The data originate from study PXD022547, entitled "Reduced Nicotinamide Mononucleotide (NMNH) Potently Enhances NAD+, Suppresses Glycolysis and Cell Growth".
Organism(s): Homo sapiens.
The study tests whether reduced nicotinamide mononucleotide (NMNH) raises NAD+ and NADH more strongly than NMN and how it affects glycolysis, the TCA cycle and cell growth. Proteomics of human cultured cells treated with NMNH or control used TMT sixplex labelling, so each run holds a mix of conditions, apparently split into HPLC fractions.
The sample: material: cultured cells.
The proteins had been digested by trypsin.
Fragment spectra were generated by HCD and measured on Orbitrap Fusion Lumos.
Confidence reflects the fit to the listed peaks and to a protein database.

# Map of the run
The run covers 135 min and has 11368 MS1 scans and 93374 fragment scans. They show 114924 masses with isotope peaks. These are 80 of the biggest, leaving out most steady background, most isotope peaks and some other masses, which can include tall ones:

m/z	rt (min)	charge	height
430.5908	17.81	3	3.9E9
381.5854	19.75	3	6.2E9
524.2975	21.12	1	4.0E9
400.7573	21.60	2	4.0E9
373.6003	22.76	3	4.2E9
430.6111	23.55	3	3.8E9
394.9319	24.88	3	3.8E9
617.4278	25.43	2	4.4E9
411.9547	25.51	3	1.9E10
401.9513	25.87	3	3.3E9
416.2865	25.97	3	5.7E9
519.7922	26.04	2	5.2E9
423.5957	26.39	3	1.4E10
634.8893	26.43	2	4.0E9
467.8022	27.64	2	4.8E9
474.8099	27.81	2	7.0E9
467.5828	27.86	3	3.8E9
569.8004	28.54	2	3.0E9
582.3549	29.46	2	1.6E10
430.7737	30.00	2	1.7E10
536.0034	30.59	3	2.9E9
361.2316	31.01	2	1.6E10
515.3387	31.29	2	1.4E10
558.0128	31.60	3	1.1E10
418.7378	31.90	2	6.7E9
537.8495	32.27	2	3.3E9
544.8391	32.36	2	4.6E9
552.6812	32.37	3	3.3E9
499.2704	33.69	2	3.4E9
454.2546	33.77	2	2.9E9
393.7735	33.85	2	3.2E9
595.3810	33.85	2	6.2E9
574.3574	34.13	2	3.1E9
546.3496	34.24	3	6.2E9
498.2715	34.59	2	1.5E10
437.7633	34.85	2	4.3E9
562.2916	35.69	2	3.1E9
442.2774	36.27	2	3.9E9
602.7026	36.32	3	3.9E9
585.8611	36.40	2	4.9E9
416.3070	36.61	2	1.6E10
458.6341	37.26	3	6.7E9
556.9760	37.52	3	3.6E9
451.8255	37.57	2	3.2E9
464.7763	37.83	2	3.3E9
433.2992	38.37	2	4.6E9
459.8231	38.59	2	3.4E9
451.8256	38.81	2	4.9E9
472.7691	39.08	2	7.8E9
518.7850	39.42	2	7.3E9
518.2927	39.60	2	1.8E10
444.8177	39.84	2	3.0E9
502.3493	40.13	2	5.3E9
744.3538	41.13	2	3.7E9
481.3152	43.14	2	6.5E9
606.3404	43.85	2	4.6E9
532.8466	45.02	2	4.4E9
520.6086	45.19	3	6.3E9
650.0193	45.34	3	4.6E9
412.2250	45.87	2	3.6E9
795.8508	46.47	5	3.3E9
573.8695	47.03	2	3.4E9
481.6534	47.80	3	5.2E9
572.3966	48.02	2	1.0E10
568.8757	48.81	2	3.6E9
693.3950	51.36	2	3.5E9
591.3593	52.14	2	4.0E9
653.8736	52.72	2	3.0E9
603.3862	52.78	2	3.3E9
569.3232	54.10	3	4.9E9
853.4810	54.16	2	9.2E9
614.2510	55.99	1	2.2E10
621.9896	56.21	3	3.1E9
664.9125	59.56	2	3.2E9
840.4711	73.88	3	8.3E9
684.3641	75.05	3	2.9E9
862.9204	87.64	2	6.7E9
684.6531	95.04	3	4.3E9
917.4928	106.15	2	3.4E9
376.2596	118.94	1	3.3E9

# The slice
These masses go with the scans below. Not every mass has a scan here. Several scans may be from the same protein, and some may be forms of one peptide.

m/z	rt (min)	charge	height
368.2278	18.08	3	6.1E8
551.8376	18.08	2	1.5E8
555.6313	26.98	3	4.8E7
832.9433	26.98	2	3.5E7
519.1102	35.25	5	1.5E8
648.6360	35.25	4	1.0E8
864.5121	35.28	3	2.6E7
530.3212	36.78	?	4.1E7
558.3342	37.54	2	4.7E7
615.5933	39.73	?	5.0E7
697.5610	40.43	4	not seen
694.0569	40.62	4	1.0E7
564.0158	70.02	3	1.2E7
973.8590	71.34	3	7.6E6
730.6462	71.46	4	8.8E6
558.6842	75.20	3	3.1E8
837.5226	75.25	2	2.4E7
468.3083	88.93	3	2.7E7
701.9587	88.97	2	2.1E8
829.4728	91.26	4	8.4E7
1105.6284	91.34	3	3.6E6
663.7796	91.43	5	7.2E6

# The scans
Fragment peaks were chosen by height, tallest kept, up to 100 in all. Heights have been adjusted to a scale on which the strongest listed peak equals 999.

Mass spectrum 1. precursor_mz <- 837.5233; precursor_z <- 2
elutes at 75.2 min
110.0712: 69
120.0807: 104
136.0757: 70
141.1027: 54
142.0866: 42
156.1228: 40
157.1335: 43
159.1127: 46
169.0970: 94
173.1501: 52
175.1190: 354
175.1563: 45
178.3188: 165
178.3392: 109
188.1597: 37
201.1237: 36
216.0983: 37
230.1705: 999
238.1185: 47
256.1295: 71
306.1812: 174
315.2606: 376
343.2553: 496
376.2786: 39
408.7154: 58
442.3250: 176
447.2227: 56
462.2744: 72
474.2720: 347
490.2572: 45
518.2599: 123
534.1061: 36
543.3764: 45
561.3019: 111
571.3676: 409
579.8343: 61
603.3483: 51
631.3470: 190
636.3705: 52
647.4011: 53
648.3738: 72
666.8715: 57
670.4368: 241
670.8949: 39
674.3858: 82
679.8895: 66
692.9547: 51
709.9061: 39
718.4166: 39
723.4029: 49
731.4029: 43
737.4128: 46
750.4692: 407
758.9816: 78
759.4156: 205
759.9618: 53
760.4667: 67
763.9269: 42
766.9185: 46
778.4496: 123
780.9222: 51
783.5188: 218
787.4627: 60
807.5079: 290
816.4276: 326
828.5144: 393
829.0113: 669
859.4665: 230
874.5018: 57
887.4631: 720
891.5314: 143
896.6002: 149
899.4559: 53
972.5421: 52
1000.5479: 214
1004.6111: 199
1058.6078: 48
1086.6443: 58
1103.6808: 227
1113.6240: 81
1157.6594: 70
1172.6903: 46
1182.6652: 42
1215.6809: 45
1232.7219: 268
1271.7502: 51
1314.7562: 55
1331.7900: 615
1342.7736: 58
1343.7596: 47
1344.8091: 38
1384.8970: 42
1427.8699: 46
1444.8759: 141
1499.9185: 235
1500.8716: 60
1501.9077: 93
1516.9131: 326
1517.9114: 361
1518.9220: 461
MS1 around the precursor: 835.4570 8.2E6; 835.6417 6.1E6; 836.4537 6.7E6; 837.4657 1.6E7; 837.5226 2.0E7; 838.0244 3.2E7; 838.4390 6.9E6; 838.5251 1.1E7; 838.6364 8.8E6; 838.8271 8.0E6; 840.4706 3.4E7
Assigned peaks: 175.1190 (y1), 647.4011 (y3), 778.4496 (y4), 891.5314 (y5), 1004.6111 (y6), 1103.6808 (y7), 1232.7219 (y8), 1331.7900 (y9), 343.2553 (b1), 442.3250 (b2), 571.3676 (b3), 670.4368 (b4), 783.5188 (b5), 896.6002 (b6), 1384.8970 (b8), 692.9547 (b8^2), 1499.9185 (b9), 750.4692 (b9^2), 874.5018 (y5-NH3), 1086.6443 (y7-NH3), 1215.6809 (y8-NH3), 1314.7562 (y9-NH3), 315.2606 (a1), 543.3764 (a3), 828.5144 (precursor-H2O^2), 829.0113 (precursor-NH3^2), 230.1705 (whole tag)
What it could be: {"(tmt)-IVEVLLMK(tmt)DR": "99%"}

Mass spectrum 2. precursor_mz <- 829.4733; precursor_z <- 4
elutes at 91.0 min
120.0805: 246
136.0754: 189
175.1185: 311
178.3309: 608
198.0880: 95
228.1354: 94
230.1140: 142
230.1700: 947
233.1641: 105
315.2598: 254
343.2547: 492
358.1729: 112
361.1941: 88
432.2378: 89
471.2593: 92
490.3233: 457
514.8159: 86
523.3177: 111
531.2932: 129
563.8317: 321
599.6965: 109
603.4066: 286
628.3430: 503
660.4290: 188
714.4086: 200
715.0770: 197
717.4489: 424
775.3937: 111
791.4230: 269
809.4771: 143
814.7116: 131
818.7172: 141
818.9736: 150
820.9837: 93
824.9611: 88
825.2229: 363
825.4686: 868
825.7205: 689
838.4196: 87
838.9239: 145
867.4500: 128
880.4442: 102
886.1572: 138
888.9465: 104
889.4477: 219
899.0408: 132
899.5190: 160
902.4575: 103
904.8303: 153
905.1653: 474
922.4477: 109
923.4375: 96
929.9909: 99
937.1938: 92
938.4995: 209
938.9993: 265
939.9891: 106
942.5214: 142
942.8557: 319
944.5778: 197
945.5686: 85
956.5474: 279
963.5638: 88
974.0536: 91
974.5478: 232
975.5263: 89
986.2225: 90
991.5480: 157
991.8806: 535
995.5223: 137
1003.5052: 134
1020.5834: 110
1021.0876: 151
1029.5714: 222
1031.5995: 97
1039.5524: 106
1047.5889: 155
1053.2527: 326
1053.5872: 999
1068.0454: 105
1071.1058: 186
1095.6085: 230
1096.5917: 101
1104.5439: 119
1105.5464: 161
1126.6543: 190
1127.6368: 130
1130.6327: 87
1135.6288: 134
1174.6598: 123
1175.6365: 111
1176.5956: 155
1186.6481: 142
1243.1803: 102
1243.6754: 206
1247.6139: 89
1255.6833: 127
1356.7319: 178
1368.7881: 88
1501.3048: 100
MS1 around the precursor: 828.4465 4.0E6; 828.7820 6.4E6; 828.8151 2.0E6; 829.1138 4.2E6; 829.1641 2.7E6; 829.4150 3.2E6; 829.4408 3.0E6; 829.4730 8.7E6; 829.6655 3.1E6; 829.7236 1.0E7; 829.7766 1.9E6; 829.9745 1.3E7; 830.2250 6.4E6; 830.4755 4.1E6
Assigned peaks: 175.1185 (y1), 809.4771 (y5), 956.5474 (y6), 1126.6543 (y8), 563.8317 (y8^2), 1255.6833 (y9), 628.3430 (y9^2), 1368.7881 (y10), 899.0408 (y12^2), 599.6965 (y12^3), 963.5638 (y13^2), 1020.5834 (y14^2), 1071.1058 (y15^2), 714.4086 (y15^3), 1135.6288 (y16^2), 1243.1803 (y18^2), 1356.7319 (y21^2), 904.8303 (y21^3), 942.5214 (y22^3), 991.5480 (y23^3), 343.2547 (b1), 490.3233 (b2), 603.4066 (b3), 660.4290 (b4), 717.4489 (b5), 944.5778 (b7), 1174.6598 (b9), 974.0536 (b14^2), 1130.6327 (b17^2), 1047.5889 (b23^3), 315.2598 (a1), 824.9611 (precursor-H2O^4), 825.2229 (precursor-NH3^4), 228.1354 (internal IGG), 120.0805 (imm. F), 136.0754 (imm. Y), 230.1700 (whole tag), 825.4686 (precursor-NH3^4 M+1), 825.7205 (precursor-NH3^4 M+2), 905.1653 (y21^3 M+1), 942.8557 (y22^3 M+1), 991.8806 (y23^3 M+1), 1021.0876 (y14^2 M+1), 1243.6754 (y18^2 M+1)
What it could be: {"(tmt)-LFIGGLNTETNEK(tmt)ALEAVFGK(tmt)YGR": "99%"}

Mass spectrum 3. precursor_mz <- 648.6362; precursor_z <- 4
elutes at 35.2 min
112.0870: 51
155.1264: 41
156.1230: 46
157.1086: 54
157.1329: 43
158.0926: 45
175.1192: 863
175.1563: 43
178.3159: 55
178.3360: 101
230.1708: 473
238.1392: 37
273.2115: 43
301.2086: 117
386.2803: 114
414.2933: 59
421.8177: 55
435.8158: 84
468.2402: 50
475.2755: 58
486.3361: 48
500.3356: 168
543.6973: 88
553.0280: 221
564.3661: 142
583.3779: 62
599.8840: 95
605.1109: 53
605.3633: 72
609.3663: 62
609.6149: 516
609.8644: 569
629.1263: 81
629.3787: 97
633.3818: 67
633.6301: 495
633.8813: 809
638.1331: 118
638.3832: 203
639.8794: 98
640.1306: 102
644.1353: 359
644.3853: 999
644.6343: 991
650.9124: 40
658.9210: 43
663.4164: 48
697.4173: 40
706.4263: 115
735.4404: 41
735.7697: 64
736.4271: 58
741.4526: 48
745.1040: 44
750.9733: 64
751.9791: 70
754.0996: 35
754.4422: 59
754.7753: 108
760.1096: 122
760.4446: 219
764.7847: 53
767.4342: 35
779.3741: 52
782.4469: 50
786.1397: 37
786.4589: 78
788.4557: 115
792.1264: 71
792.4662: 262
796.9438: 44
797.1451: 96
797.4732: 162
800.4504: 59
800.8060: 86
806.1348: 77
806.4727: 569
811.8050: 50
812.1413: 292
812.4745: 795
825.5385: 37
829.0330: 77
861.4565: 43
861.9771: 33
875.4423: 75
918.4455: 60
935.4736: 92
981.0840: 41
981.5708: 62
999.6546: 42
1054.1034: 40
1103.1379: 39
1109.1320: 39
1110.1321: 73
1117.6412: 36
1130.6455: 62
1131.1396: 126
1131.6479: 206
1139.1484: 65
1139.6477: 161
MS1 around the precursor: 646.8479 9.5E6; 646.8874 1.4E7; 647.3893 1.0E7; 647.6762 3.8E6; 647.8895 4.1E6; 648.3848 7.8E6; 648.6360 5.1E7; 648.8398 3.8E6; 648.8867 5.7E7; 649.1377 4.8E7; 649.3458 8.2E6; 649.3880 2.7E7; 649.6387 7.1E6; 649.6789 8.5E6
Assigned peaks: 175.1192 (y1), 475.2755 (y4), 238.1392 (y4^2), 935.4736 (y8), 468.2402 (y8^2), 796.9438 (y12^2), 861.4565 (y13^2), 301.2086 (b1), 414.2933 (b2), 386.2803 (b3^2), 435.8158 (b4^2), 999.6546 (b5), 500.3356 (b5^2), 564.3661 (b6^2), 599.8840 (b7^2), 829.0330 (b9^2), 553.0280 (b9^3), 663.4164 (b12^3), 706.4263 (b13^3), 735.4404 (b14^3), 754.4422 (b15^3), 806.4727 (b16^3), 157.1086 (y1-H2O), 158.0926 (y1-NH3), 918.4455 (y8-NH3), 273.2115 (a1), 644.1353 (precursor-H2O^4), 644.3853 (precursor-NH3^4), 112.0870 (imm. R-NH3), 230.1708 (whole tag), 644.6343 (precursor-NH3^4 M+1), 735.7697 (b14^3 M+1), 754.7753 (b15^3 M+1)
What it could be: {"(tmt)-AIK(tmt)VEQATK(tmt)PSFESGRR": "99%"}

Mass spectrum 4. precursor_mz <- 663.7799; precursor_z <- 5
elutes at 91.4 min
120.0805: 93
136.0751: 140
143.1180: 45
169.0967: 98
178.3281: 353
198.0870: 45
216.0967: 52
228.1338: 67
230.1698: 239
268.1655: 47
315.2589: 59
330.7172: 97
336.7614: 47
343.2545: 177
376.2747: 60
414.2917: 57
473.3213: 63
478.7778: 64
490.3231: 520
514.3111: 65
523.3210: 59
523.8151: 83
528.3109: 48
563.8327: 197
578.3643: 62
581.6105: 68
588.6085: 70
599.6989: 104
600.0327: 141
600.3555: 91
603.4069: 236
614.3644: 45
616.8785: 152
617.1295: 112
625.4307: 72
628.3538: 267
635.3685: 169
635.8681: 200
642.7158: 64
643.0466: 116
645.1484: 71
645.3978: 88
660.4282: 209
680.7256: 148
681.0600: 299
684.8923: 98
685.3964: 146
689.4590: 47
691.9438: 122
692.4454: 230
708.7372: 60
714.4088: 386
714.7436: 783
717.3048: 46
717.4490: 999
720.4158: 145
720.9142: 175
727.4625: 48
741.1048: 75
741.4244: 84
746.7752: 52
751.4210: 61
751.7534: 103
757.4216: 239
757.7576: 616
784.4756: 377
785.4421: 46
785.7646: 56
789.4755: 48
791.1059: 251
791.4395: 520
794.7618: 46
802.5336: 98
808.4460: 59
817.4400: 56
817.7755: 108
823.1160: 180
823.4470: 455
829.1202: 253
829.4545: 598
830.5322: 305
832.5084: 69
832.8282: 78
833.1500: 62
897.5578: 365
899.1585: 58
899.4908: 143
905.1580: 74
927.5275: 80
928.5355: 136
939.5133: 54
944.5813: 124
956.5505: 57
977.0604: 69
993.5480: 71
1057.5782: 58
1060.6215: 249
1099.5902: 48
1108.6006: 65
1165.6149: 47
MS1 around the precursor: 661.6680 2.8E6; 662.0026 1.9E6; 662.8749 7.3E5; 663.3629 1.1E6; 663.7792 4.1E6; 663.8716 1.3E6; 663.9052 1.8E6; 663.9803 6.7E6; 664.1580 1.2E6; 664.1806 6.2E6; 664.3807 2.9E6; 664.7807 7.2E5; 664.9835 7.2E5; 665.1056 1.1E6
The same neutral mass as scan 2, at another charge and at about the same time. The peaks in common include scan 2's b4, b5, b7, y6, y8^2, y9^2, y12^3 and y15^3.
Assigned peaks: 956.5505 (y6), 478.7778 (y6^2), 528.3109 (y7^2), 563.8327 (y8^2), 628.3538 (y9^2), 684.8923 (y10^2), 720.4158 (y11^2), 599.6989 (y12^3), 642.7158 (y13^3), 680.7256 (y14^3), 714.4088 (y15^3), 757.4216 (y16^3), 791.1059 (y17^3), 829.1202 (y18^3), 343.2545 (b1), 490.3231 (b2), 603.4069 (b3), 660.4282 (b4), 717.4490 (b5), 830.5322 (b6), 944.5813 (b7), 315.2589 (a1), 689.4590 (a5), 802.5336 (a6), 228.1338 (internal IGG), 635.3685 (internal GK(tmt)YG), 120.0805 (imm. F), 136.0751 (imm. Y), 230.1698 (whole tag), 600.0327 (y12^3 M+1), 643.0466 (y13^3 M+1), 681.0600 (y14^3 M+1), 685.3964 (y10^2 M+1), 714.7436 (y15^3 M+1), 720.9142 (y11^2 M+1), 757.7576 (y16^3 M+1), 791.4395 (y17^3 M+1), 829.4545 (y18^3 M+1)
What it could be: {"(tmt)-LFIGGLNTETNEK(tmt)ALEAVFGK(tmt)YGR": "99%"}

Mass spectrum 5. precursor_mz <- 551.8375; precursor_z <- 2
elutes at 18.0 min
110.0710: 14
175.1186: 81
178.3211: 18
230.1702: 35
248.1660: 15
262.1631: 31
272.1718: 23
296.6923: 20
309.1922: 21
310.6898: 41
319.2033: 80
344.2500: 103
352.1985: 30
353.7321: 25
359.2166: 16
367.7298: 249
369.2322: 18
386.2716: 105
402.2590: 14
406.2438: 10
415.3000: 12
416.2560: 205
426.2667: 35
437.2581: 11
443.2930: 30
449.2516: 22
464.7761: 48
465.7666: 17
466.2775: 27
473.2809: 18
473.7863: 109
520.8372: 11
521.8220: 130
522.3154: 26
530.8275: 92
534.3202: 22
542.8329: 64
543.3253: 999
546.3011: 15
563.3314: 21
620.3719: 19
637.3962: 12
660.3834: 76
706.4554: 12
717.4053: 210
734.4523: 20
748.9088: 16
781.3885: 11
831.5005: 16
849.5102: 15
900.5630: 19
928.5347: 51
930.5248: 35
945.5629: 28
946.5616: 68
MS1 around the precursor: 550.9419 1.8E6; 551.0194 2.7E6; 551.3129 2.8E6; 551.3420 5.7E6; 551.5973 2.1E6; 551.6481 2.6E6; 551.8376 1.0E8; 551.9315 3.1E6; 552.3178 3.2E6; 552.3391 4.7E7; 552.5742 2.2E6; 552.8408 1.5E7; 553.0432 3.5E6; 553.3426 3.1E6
Assigned peaks: 175.1186 (y1), 272.1718 (y2), 466.2775 (y4), 563.3314 (y5), 660.3834 (y6), 717.4053 (y7), 386.2716 (b1), 443.2930 (b2), 637.3962 (b4), 319.2033 (b4^2), 734.4523 (b5), 367.7298 (b5^2), 831.5005 (b6), 416.2560 (b6^2), 352.1985 (y3-NH3), 449.2516 (y4-NH3), 546.3011 (y5-NH3), 426.2667 (b2-NH3), 620.3719 (b4-NH3), 310.6898 (b4-NH3^2), 359.2166 (b5-NH3^2), 415.3000 (a2), 706.4554 (a5), 542.8329 (precursor-H2O^2), 543.3253 (precursor-NH3^2), 230.1702 (whole tag)
What it could be: {"(tmt)-RGPPPPPR": "99%"}

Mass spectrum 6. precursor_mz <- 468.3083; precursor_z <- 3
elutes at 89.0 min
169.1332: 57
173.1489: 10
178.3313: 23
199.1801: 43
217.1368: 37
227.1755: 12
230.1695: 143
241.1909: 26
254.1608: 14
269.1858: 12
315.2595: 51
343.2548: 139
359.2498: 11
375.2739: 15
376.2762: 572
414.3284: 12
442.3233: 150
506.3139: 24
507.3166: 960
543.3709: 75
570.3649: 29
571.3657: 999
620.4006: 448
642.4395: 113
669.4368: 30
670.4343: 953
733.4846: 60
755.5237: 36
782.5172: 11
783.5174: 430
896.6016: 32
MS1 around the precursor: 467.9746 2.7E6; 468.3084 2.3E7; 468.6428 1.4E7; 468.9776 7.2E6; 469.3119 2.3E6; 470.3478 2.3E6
Against scan 1, the neutral mass is about 271.13 Da lighter. Recurring here: that scan's b1, b2, b3, b4, b5 and b6. Moved by the same mass: scan 1's y3 to 376.2762 (y1 here), y4 to 507.3166 (y2 here), y5 to 620.4006 (y3 here), y6 to 733.4846 (y4 here).
Assigned peaks: 376.2762 (y1), 507.3166 (y2), 254.1608 (y2^2), 620.4006 (y3), 733.4846 (y4), 343.2548 (b1), 442.3233 (b2), 571.3657 (b3), 670.4343 (b4), 783.5174 (b5), 896.6016 (b6), 359.2498 (y1-NH3), 315.2595 (a1), 414.3284 (a2), 543.3709 (a3), 642.4395 (a4), 755.5237 (a5), 199.1801 (internal LL-CO), 227.1755 (internal LL), 230.1695 (whole tag)
What it could be: {"(tmt)-IVEVLLMK(tmt)": "99%"}

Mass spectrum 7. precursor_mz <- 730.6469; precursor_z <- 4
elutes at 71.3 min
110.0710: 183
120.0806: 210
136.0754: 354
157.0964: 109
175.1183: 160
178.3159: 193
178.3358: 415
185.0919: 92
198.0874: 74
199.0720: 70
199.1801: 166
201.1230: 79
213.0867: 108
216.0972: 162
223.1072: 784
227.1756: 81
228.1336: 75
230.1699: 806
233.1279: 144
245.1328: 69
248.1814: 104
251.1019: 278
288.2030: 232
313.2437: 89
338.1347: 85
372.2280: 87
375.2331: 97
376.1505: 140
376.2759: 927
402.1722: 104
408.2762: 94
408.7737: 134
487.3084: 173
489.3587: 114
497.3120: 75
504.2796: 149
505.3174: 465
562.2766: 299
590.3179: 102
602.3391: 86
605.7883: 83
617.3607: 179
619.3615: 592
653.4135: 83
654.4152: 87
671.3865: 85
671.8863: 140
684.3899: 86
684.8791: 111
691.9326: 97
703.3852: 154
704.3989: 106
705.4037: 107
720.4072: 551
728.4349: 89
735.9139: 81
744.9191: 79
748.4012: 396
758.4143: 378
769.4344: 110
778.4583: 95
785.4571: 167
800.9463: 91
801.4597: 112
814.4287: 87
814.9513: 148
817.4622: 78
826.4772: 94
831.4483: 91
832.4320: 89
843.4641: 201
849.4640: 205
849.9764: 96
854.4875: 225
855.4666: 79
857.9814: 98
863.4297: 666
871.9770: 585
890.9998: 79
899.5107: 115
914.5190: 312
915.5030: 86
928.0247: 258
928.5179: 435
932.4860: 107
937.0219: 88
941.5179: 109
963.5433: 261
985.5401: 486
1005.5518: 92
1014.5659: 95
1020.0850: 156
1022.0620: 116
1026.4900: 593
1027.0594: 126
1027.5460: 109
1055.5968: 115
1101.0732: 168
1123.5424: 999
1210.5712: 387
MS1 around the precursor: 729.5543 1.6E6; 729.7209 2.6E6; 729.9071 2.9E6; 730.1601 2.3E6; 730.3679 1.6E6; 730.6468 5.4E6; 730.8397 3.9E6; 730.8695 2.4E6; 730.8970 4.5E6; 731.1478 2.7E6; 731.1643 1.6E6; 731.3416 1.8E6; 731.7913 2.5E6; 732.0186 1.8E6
Assigned peaks: 376.2759 (y1), 505.3174 (y2), 619.3615 (y3), 720.4072 (y4), 402.1722 (b3), 684.8791 (b10^2), 758.4143 (b11^2), 814.9513 (b12^2), 843.4641 (b13^2), 871.9770 (b14^2), 928.5179 (b15^2), 985.5401 (b16^2), 487.3084 (y2-H2O), 602.3391 (y3-NH3), 703.3852 (y4-NH3), 831.4483 (y5-H2O), 832.4320 (y5-NH3), 932.4860 (y6-H2O), 1027.0594 (b17-H2O^2), 1027.5460 (b17-NH3^2), 245.1328 (a2), 228.1336 (internal IGG), 120.0806 (imm. F), 230.1699 (whole tag)
What it could be: {"(ac)-MVEADRPGK(tmt)LFIGGLNTETNEK(tmt)": "99%"}

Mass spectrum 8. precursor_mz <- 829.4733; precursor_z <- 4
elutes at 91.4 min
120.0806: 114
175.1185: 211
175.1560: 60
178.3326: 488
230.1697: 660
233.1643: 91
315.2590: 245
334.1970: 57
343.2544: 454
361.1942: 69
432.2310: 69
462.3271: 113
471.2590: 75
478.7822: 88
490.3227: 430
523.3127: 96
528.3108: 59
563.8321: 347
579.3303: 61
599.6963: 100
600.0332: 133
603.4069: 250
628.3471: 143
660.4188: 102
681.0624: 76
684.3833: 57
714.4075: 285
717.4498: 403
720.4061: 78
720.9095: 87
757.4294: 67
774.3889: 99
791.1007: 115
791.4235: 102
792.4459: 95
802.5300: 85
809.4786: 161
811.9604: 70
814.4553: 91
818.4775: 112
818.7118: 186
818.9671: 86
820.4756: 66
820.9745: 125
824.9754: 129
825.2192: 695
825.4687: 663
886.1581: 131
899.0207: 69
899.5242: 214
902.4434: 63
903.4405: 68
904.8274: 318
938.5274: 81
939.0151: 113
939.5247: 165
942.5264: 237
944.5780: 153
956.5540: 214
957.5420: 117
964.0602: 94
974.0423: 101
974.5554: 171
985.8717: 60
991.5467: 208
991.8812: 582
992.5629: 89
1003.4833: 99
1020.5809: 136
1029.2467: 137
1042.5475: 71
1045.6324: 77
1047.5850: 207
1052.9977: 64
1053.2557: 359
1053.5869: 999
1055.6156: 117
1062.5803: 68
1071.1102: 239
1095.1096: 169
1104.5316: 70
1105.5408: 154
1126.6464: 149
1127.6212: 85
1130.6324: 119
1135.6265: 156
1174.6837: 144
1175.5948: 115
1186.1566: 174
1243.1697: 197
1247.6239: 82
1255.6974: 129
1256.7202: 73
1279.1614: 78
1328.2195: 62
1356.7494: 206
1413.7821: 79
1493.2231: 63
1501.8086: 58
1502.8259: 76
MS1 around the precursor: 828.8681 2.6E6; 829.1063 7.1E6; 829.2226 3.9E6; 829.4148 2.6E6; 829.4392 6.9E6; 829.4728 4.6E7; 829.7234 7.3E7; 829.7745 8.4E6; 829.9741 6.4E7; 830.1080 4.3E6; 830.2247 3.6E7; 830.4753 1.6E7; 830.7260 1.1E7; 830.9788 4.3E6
The same precursor as scan 2 and at about the same time. The peaks in common include scan 2's y15^2, y15^3, y16^2, y18^2, y21^2, y21^3, y22^3 and y23^3.
Assigned peaks: 175.1185 (y1), 809.4786 (y5), 956.5540 (y6), 478.7822 (y6^2), 1055.6156 (y7), 528.3108 (y7^2), 1126.6464 (y8), 563.8321 (y8^2), 1255.6974 (y9), 628.3471 (y9^2), 720.4061 (y11^2), 599.6963 (y12^3), 1020.5809 (y14^2), 1071.1102 (y15^2), 714.4075 (y15^3), 1135.6265 (y16^2), 757.4294 (y16^3), 1186.1566 (y17^2), 791.1007 (y17^3), 1243.1697 (y18^2), 1328.2195 (y20^2), 1356.7494 (y21^2), 904.8274 (y21^3), 942.5264 (y22^3), 991.5467 (y23^3), 343.2544 (b1), 490.3227 (b2), 603.4069 (b3), 660.4188 (b4), 717.4498 (b5), 944.5780 (b7), 1045.6324 (b8), 1174.6837 (b9), 938.5274 (b13^2), 974.0423 (b14^2), 1095.1096 (b16^2), 1130.6324 (b17^2), 1047.5850 (b23^3), 792.4459 (y5-NH3), 939.5247 (y6-NH3), 1062.5803 (y15-NH3^2), 315.2590 (a1), 462.3271 (a2), 824.9754 (precursor-H2O^4), 825.2192 (precursor-NH3^4), 120.0806 (imm. F), 230.1697 (whole tag), 600.0332 (y12^3 M+1), 720.9095 (y11^2 M+1), 825.4687 (precursor-NH3^4 M+1), 991.8812 (y23^3 M+1)
What it could be: {"(tmt)-LFIGGLNTETNEK(tmt)ALEAVFGK(tmt)YGR": "99%"}

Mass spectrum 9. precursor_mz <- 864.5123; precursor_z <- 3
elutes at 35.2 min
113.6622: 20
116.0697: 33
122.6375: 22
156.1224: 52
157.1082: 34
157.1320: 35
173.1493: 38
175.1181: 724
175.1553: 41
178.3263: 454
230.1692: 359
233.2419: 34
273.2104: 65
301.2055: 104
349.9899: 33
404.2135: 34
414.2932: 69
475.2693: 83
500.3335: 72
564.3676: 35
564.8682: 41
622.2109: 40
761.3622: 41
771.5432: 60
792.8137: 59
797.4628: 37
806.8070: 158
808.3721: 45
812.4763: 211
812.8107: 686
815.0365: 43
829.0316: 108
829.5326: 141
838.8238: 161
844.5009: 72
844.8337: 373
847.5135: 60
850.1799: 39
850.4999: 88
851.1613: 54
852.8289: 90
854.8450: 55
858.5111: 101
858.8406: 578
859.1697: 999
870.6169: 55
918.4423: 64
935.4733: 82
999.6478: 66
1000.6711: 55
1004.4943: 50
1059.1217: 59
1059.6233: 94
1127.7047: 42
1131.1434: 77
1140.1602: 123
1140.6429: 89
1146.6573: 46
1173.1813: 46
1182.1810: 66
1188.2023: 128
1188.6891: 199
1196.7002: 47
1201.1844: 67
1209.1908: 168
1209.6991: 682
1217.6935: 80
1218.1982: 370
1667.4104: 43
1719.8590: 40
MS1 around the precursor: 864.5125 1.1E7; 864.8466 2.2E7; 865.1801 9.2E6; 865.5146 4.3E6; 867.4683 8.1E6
Same neutral mass as scan 3, in a different charge state and at about the same time. The peaks in common include that scan's b2, b5, b5^2, b6^2, b9^2, y1, y4 and y8.
Assigned peaks: 175.1181 (y1), 475.2693 (y4), 935.4733 (y8), 301.2055 (b1), 414.2932 (b2), 771.5432 (b3), 870.6169 (b4), 999.6478 (b5), 500.3335 (b5^2), 1127.7047 (b6), 564.3676 (b6^2), 829.0316 (b9^2), 1059.1217 (b13^2), 1131.1434 (b15^2), 1209.1908 (b16^2), 157.1082 (y1-H2O), 918.4423 (y8-NH3), 273.2104 (a1), 858.5111 (precursor-H2O^3), 858.8406 (precursor-NH3^3), 230.1692 (whole tag), 564.8682 (b6^2 M+1), 829.5326 (b9^2 M+1), 859.1697 (precursor-NH3^3 M+1), 1059.6233 (b13^2 M+1)
What it could be: {"(tmt)-AIK(tmt)VEQATK(tmt)PSFESGRR": "99%"}

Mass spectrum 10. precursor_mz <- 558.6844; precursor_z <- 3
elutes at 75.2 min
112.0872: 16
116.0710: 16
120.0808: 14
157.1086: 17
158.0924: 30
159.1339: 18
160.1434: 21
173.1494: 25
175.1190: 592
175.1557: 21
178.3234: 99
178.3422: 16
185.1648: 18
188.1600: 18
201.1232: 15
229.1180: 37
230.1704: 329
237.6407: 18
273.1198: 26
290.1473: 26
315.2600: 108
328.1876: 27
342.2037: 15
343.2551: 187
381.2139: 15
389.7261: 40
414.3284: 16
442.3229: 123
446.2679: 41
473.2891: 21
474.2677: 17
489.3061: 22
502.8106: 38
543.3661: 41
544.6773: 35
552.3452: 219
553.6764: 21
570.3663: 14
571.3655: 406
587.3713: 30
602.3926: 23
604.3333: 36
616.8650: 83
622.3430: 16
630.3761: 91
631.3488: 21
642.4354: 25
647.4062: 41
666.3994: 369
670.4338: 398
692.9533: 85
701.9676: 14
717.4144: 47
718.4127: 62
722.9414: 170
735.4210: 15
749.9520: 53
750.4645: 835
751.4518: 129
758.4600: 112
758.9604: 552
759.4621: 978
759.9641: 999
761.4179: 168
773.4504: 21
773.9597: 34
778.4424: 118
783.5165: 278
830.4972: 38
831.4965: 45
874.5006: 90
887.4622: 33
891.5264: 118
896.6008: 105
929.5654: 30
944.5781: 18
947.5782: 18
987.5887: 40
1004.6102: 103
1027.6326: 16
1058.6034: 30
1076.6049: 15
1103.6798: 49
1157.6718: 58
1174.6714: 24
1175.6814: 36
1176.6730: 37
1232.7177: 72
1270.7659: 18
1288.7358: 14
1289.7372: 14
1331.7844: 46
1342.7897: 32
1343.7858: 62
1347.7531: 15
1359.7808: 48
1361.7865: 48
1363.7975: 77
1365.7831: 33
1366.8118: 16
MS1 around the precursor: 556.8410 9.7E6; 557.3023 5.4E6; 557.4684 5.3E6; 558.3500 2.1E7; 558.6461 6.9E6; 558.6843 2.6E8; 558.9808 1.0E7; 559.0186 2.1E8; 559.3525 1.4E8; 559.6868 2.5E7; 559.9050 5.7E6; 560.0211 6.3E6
The same neutral mass as scan 1, at another charge and at about the same time. The peaks in common include scan 1's y1, y3, y4, y5, y6, y7, y8 and y9.
Assigned peaks: 175.1190 (y1), 290.1473 (y2), 647.4062 (y3), 778.4424 (y4), 389.7261 (y4^2), 891.5264 (y5), 446.2679 (y5^2), 1004.6102 (y6), 502.8106 (y6^2), 1103.6798 (y7), 552.3452 (y7^2), 1232.7177 (y8), 616.8650 (y8^2), 1331.7844 (y9), 666.3994 (y9^2), 343.2551 (b1), 442.3229 (b2), 571.3655 (b3), 670.4338 (b4), 783.5165 (b5), 896.6008 (b6), 1027.6326 (b7), 692.9533 (b8^2), 750.4645 (b9^2), 157.1086 (y1-H2O), 158.0924 (y1-NH3), 273.1198 (y2-NH3), 630.3761 (y3-NH3), 761.4179 (y4-NH3), 381.2139 (y4-NH3^2), 874.5006 (y5-NH3), 987.5887 (y6-NH3), 315.2600 (a1), 414.3284 (a2), 543.3661 (a3), 642.4354 (a4), 201.1232 (internal VE-CO), 229.1180 (internal VE), 328.1876 (internal VEV), 342.2037 (internal EVL), 473.2891 (internal K(tmt)D), 489.3061 (internal MK(tmt)), 602.3926 (internal LMK(tmt)), 604.3333 (internal MK(tmt)D), 717.4144 (internal LMK(tmt)D), 112.0872 (imm. R-NH3), 230.1704 (whole tag)
What it could be: {"(tmt)-IVEVLLMK(tmt)DR": "99%"}

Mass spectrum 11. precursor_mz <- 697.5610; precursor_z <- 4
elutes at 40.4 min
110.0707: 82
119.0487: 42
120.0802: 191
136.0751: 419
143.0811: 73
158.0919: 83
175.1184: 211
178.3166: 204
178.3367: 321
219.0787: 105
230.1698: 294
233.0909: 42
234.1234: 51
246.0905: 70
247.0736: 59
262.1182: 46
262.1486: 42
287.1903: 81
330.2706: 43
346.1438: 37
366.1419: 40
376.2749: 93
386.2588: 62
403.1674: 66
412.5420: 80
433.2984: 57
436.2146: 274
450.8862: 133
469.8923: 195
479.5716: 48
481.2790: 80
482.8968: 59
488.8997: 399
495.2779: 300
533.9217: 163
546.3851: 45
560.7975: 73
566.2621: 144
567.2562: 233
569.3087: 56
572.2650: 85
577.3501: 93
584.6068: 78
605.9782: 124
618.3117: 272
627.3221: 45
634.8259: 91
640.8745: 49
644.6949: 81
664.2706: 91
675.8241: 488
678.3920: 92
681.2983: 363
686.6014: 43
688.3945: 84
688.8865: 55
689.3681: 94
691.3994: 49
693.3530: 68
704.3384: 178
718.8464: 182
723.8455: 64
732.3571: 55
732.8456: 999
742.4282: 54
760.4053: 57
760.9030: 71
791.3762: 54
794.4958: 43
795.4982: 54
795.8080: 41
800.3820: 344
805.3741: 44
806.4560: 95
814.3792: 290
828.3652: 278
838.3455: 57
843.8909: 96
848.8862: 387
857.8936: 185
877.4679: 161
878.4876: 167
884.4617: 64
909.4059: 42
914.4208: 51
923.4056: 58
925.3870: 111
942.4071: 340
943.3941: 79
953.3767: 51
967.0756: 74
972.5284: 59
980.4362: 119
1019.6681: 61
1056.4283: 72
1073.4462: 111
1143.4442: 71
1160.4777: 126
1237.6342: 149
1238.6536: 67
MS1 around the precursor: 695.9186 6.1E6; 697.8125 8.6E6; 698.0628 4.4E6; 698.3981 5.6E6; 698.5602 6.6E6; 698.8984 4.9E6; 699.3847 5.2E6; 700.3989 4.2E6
Assigned peaks: 175.1184 (y1), 262.1486 (y2), 436.2146 (y4), 567.2562 (y5), 681.2983 (y6), 828.3652 (y7), 942.4071 (y8), 1073.4462 (y9), 1160.4777 (y10), 287.1903 (b1), 495.2779 (b8^2), 560.7975 (b9^2), 618.3117 (b10^2), 412.5420 (b10^3), 675.8241 (b11^2), 450.8862 (b11^3), 704.3384 (b12^2), 469.8923 (b12^3), 732.8456 (b13^2), 488.8997 (b13^3), 814.3792 (b14^2), 857.8936 (b15^2), 572.2650 (b15^3), 923.4056 (b16^2), 980.4362 (b17^2), 158.0919 (y1-NH3), 664.2706 (y6-NH3), 925.3870 (y8-NH3), 1056.4283 (y9-NH3), 1143.4442 (y10-NH3), 972.5284 (b8-NH3), 723.8455 (b13-H2O^2), 805.3741 (b14-H2O^2), 848.8862 (b15-H2O^2), 219.0787 (internal SM), 234.1234 (internal NF-CO), 246.0905 (internal MN), 247.0736 (internal MD), 262.1182 (internal NF), 110.0707 (imm. H), 120.0802 (imm. F), 136.0751 (imm. Y), 230.1698 (whole tag)
What it could be: {"(tmt)-GPPSR(me)GGHMDDGGYSMNFNMSSSR": "80%", "something else": "20%"}

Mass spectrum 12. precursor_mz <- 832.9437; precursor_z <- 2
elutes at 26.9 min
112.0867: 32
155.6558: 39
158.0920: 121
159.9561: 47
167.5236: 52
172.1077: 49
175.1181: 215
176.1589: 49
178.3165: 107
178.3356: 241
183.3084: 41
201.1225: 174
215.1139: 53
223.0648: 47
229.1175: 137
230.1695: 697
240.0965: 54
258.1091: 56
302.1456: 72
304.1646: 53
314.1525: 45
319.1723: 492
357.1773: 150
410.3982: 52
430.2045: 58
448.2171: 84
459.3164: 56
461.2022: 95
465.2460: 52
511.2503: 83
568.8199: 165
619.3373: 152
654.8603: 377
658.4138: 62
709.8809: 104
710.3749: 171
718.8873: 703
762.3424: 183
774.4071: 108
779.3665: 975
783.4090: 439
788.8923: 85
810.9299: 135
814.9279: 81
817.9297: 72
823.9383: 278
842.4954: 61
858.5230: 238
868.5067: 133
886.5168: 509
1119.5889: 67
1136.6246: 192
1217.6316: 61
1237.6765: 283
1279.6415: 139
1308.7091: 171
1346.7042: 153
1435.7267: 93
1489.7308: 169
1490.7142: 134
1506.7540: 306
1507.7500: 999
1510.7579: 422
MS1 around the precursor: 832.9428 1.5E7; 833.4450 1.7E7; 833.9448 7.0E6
Assigned peaks: 175.1181 (y1), 319.1723 (y3), 448.2171 (y4), 779.3665 (y7), 1136.6246 (y8), 568.8199 (y8^2), 1237.6765 (y9), 619.3373 (y9^2), 1308.7091 (y10), 654.8603 (y10^2), 718.8873 (y11^2), 783.4090 (y12^2), 229.1175 (b2), 357.1773 (b3), 886.5168 (b6), 1346.7042 (b10), 158.0920 (y1-NH3), 215.1139 (y2-NH3), 302.1456 (y3-NH3), 430.2045 (y4-H2O), 762.3424 (y7-NH3), 1119.5889 (y8-NH3), 709.8809 (y11-H2O^2), 710.3749 (y11-NH3^2), 774.4071 (y12-H2O^2), 511.2503 (b5-H2O), 868.5067 (b6-H2O), 201.1225 (a2), 858.5230 (a6), 823.9383 (precursor-H2O^2), 240.0965 (internal EQ-H2O), 258.1091 (internal EQ), 461.2022 (internal PSFE), 112.0867 (imm. R-NH3), 230.1695 (whole tag)
What it could be: {"VEQATK(tmt)PSFESGR": "99%"}

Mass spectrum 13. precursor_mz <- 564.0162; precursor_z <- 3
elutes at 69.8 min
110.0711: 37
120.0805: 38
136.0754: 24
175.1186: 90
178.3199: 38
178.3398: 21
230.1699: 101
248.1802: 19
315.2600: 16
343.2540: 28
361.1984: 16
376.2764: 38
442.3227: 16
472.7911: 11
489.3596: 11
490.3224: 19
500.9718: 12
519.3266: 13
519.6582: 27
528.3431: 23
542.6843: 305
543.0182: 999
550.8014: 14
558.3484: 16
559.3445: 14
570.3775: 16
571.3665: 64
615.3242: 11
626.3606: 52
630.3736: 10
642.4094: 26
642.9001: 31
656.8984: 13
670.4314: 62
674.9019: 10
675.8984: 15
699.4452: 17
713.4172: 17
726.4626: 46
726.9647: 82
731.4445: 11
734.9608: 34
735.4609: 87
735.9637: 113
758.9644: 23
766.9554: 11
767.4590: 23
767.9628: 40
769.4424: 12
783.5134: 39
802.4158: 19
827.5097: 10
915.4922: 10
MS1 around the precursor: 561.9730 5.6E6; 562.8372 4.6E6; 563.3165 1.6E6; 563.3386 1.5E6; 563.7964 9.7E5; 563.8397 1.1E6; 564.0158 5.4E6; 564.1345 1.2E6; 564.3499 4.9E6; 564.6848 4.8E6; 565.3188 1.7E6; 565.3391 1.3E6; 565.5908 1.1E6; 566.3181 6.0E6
Against scan 1, the neutral mass is about 15.99 Da heavier. The peaks in common include scan 1's b1, b2, b3, b4, b5 and y1.
Assigned peaks: 175.1186 (y1), 343.2540 (b1), 442.3227 (b2), 571.3665 (b3), 670.4314 (b4), 783.5134 (b5), 630.3736 (y3-NH3), 315.2600 (a1), 542.6843 (precursor-CH4SO^3), 230.1699 (whole tag)
What it could be: {"(tmt)-IVEVLLM(ox)K(tmt)DR": "90%"}

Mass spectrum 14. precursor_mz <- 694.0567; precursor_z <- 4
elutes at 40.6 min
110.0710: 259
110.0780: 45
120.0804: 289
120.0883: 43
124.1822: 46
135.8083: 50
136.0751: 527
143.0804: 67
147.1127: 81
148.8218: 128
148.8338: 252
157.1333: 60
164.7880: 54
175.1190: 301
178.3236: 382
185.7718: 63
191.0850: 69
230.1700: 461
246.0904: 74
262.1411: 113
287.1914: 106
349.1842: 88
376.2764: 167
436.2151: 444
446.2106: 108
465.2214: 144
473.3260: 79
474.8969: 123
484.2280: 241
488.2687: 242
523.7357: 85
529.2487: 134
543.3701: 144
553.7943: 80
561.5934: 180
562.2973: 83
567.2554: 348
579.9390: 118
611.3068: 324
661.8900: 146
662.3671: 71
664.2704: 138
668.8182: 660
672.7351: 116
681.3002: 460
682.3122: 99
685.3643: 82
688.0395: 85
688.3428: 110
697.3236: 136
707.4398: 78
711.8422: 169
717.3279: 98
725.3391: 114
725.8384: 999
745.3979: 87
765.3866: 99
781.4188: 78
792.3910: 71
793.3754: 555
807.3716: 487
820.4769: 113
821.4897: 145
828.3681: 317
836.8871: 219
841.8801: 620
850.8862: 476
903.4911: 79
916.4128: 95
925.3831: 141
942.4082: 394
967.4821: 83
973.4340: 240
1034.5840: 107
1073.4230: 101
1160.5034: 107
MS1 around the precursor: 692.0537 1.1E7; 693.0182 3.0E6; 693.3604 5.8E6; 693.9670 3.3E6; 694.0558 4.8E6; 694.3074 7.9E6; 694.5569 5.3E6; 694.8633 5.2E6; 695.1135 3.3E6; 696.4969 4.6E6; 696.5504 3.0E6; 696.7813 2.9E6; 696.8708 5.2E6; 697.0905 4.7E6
Assigned peaks: 175.1190 (y1), 349.1842 (y3), 436.2151 (y4), 567.2554 (y5), 681.3002 (y6), 828.3681 (y7), 942.4082 (y8), 287.1914 (b1), 488.2687 (b8^2), 553.7943 (b9^2), 611.3068 (b10^2), 668.8182 (b11^2), 446.2106 (b11^3), 697.3236 (b12^2), 465.2214 (b12^3), 725.8384 (b13^2), 484.2280 (b13^3), 807.3716 (b14^2), 850.8862 (b15^2), 916.4128 (b16^2), 973.4340 (b17^2), 664.2704 (y6-NH3), 925.3831 (y8-NH3), 717.3279 (b13-NH3^2), 841.8801 (b15-H2O^2), 246.0904 (internal MN), 110.0710 (imm. H), 120.0804 (imm. F), 136.0751 (imm. Y), 230.1700 (whole tag)
What it could be: {"(tmt)-GPPSRGGHMDDGGYSMNFNMSSSR": "99%"}

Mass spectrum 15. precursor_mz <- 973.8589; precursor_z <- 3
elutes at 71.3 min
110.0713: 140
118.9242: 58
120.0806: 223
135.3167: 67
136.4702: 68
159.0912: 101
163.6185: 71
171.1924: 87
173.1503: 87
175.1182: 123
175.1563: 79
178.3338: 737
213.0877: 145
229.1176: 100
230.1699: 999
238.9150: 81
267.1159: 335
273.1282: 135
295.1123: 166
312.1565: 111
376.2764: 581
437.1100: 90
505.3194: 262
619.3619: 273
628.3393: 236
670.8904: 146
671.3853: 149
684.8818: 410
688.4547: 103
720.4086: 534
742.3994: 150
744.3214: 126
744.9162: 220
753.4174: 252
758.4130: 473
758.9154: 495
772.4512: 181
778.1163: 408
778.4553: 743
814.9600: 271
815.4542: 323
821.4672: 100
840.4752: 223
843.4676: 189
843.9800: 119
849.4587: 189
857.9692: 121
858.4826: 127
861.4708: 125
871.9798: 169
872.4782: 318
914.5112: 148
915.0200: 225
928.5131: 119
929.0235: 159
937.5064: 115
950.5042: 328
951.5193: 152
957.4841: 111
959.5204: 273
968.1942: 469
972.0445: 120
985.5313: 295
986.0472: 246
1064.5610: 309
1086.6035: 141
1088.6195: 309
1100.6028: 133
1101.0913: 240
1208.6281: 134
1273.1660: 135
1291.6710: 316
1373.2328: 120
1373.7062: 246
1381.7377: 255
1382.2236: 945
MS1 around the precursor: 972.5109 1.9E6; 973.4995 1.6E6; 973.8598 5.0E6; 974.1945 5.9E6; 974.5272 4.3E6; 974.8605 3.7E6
Same neutral mass as scan 7, in a different charge state and at about the same time. Recurring here: scan 7's b13^2, b14^2, b15^2, b16^2, y1, y2, y3 and y4.
Assigned peaks: 376.2764 (y1), 505.3194 (y2), 619.3619 (y3), 720.4086 (y4), 849.4587 (y5), 950.5042 (y6), 1064.5610 (y7), 1291.6710 (y10), 1088.6195 (y16^2), 273.1282 (b2), 628.3393 (b9^2), 684.8818 (b10^2), 758.4130 (b11^2), 814.9600 (b12^2), 843.4676 (b13^2), 871.9798 (b14^2), 928.5131 (b15^2), 985.5313 (b16^2), 1100.6028 (b18^2), 968.1942 (precursor-NH3^3), 120.0806 (imm. F), 230.1699 (whole tag), 758.9154 (b11^2 M+1), 815.4542 (b12^2 M+1), 872.4782 (b14^2 M+1)
What it could be: {"(ac)-MVEADRPGK(tmt)LFIGGLNTETNEK(tmt)": "99%"}

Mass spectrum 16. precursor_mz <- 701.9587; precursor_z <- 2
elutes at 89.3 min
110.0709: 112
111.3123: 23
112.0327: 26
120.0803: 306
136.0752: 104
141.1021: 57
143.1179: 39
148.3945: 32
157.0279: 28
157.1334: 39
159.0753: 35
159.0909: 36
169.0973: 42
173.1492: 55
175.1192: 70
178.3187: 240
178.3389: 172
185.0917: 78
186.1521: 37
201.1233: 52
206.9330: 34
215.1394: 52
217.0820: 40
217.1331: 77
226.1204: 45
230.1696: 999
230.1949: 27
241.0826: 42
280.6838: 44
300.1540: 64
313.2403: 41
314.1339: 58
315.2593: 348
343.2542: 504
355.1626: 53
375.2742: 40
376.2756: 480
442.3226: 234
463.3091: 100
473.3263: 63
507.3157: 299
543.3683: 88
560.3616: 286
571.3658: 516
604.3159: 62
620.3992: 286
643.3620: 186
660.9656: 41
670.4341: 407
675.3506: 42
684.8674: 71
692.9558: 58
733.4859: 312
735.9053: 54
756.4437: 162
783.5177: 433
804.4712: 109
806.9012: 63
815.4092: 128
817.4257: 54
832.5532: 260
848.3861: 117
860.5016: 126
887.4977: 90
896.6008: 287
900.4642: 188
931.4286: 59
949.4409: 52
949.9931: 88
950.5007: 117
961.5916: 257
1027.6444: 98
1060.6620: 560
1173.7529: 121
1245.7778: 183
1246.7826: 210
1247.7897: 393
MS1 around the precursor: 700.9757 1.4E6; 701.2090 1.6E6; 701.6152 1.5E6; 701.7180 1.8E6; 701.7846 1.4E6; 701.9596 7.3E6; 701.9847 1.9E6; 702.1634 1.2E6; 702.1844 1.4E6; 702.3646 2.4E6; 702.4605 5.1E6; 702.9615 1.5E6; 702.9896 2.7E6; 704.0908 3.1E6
The same neutral mass as scan 6, at another charge and at about the same time. The peaks in common include that scan's b3, b4, b5, b6, y1, y2, y3 and y4.
Assigned peaks: 376.2756 (y1), 507.3157 (y2), 620.3992 (y3), 733.4859 (y4), 832.5532 (y5), 961.5916 (y6), 1060.6620 (y7), 343.2542 (b1), 442.3226 (b2), 571.3658 (b3), 670.4341 (b4), 783.5177 (b5), 896.6008 (b6), 1027.6444 (b7), 315.2593 (a1), 543.3683 (a3), 692.9558 (precursor-H2O^2), 230.1696 (whole tag)
What it could be: {"(tmt)-IVEVLLMK(tmt)": "99%"}

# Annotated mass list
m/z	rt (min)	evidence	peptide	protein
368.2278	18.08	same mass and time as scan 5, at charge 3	(tmt)-RGPPPPPR	RBMX (or a close relative)
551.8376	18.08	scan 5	(tmt)-RGPPPPPR	RBMX (or a close relative)
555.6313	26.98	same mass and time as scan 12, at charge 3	VEQATK(tmt)PSFESGR	RBMX
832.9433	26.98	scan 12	VEQATK(tmt)PSFESGR	RBMX
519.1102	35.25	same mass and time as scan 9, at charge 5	(tmt)-AIK(tmt)VEQATK(tmt)PSFESGRR	RBMX
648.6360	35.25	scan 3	(tmt)-AIK(tmt)VEQATK(tmt)PSFESGRR	RBMX
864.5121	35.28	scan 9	(tmt)-AIK(tmt)VEQATK(tmt)PSFESGRR	RBMX
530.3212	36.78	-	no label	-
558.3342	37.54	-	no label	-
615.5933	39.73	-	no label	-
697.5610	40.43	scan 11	(tmt)-GPPSR(me)GGHMDDGGYSMNFNMSSSR (uncertain)	RBMX (or a close relative), if the peptide is right
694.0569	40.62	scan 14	(tmt)-GPPSRGGHMDDGGYSMNFNMSSSR	RBMX (or a close relative)
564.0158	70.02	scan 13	(tmt)-IVEVLLM(ox)K(tmt)DR	RBMX (or a close relative)
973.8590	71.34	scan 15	(ac)-MVEADRPGK(tmt)LFIGGLNTETNEK(tmt)	RBMX (or a close relative)
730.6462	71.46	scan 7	(ac)-MVEADRPGK(tmt)LFIGGLNTETNEK(tmt)	RBMX (or a close relative)
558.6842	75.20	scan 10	(tmt)-IVEVLLMK(tmt)DR	RBMX (or a close relative)
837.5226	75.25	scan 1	(tmt)-IVEVLLMK(tmt)DR	RBMX (or a close relative)
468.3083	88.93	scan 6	(tmt)-IVEVLLMK(tmt)	RBMX (or a close relative)
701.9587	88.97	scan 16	(tmt)-IVEVLLMK(tmt)	RBMX (or a close relative)
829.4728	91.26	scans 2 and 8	(tmt)-LFIGGLNTETNEK(tmt)ALEAVFGK(tmt)YGR	RBMX
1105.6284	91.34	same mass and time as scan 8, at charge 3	(tmt)-LFIGGLNTETNEK(tmt)ALEAVFGK(tmt)YGR	RBMX
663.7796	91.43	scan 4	(tmt)-LFIGGLNTETNEK(tmt)ALEAVFGK(tmt)YGR	RBMX

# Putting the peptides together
- Scans 1, 2, 3, 4, 5, 6, 7, 8, 9, 10, 12, 13, 14, 15 and 16: 8 peptides of RNA-binding motif protein, X chromosome (RBMX, P38159). These scans cover residues 1-43, 78-101 and 121-144 of its 391 residues. 5 of the peptides could also come from a close relative. Scan 11 may belong here too.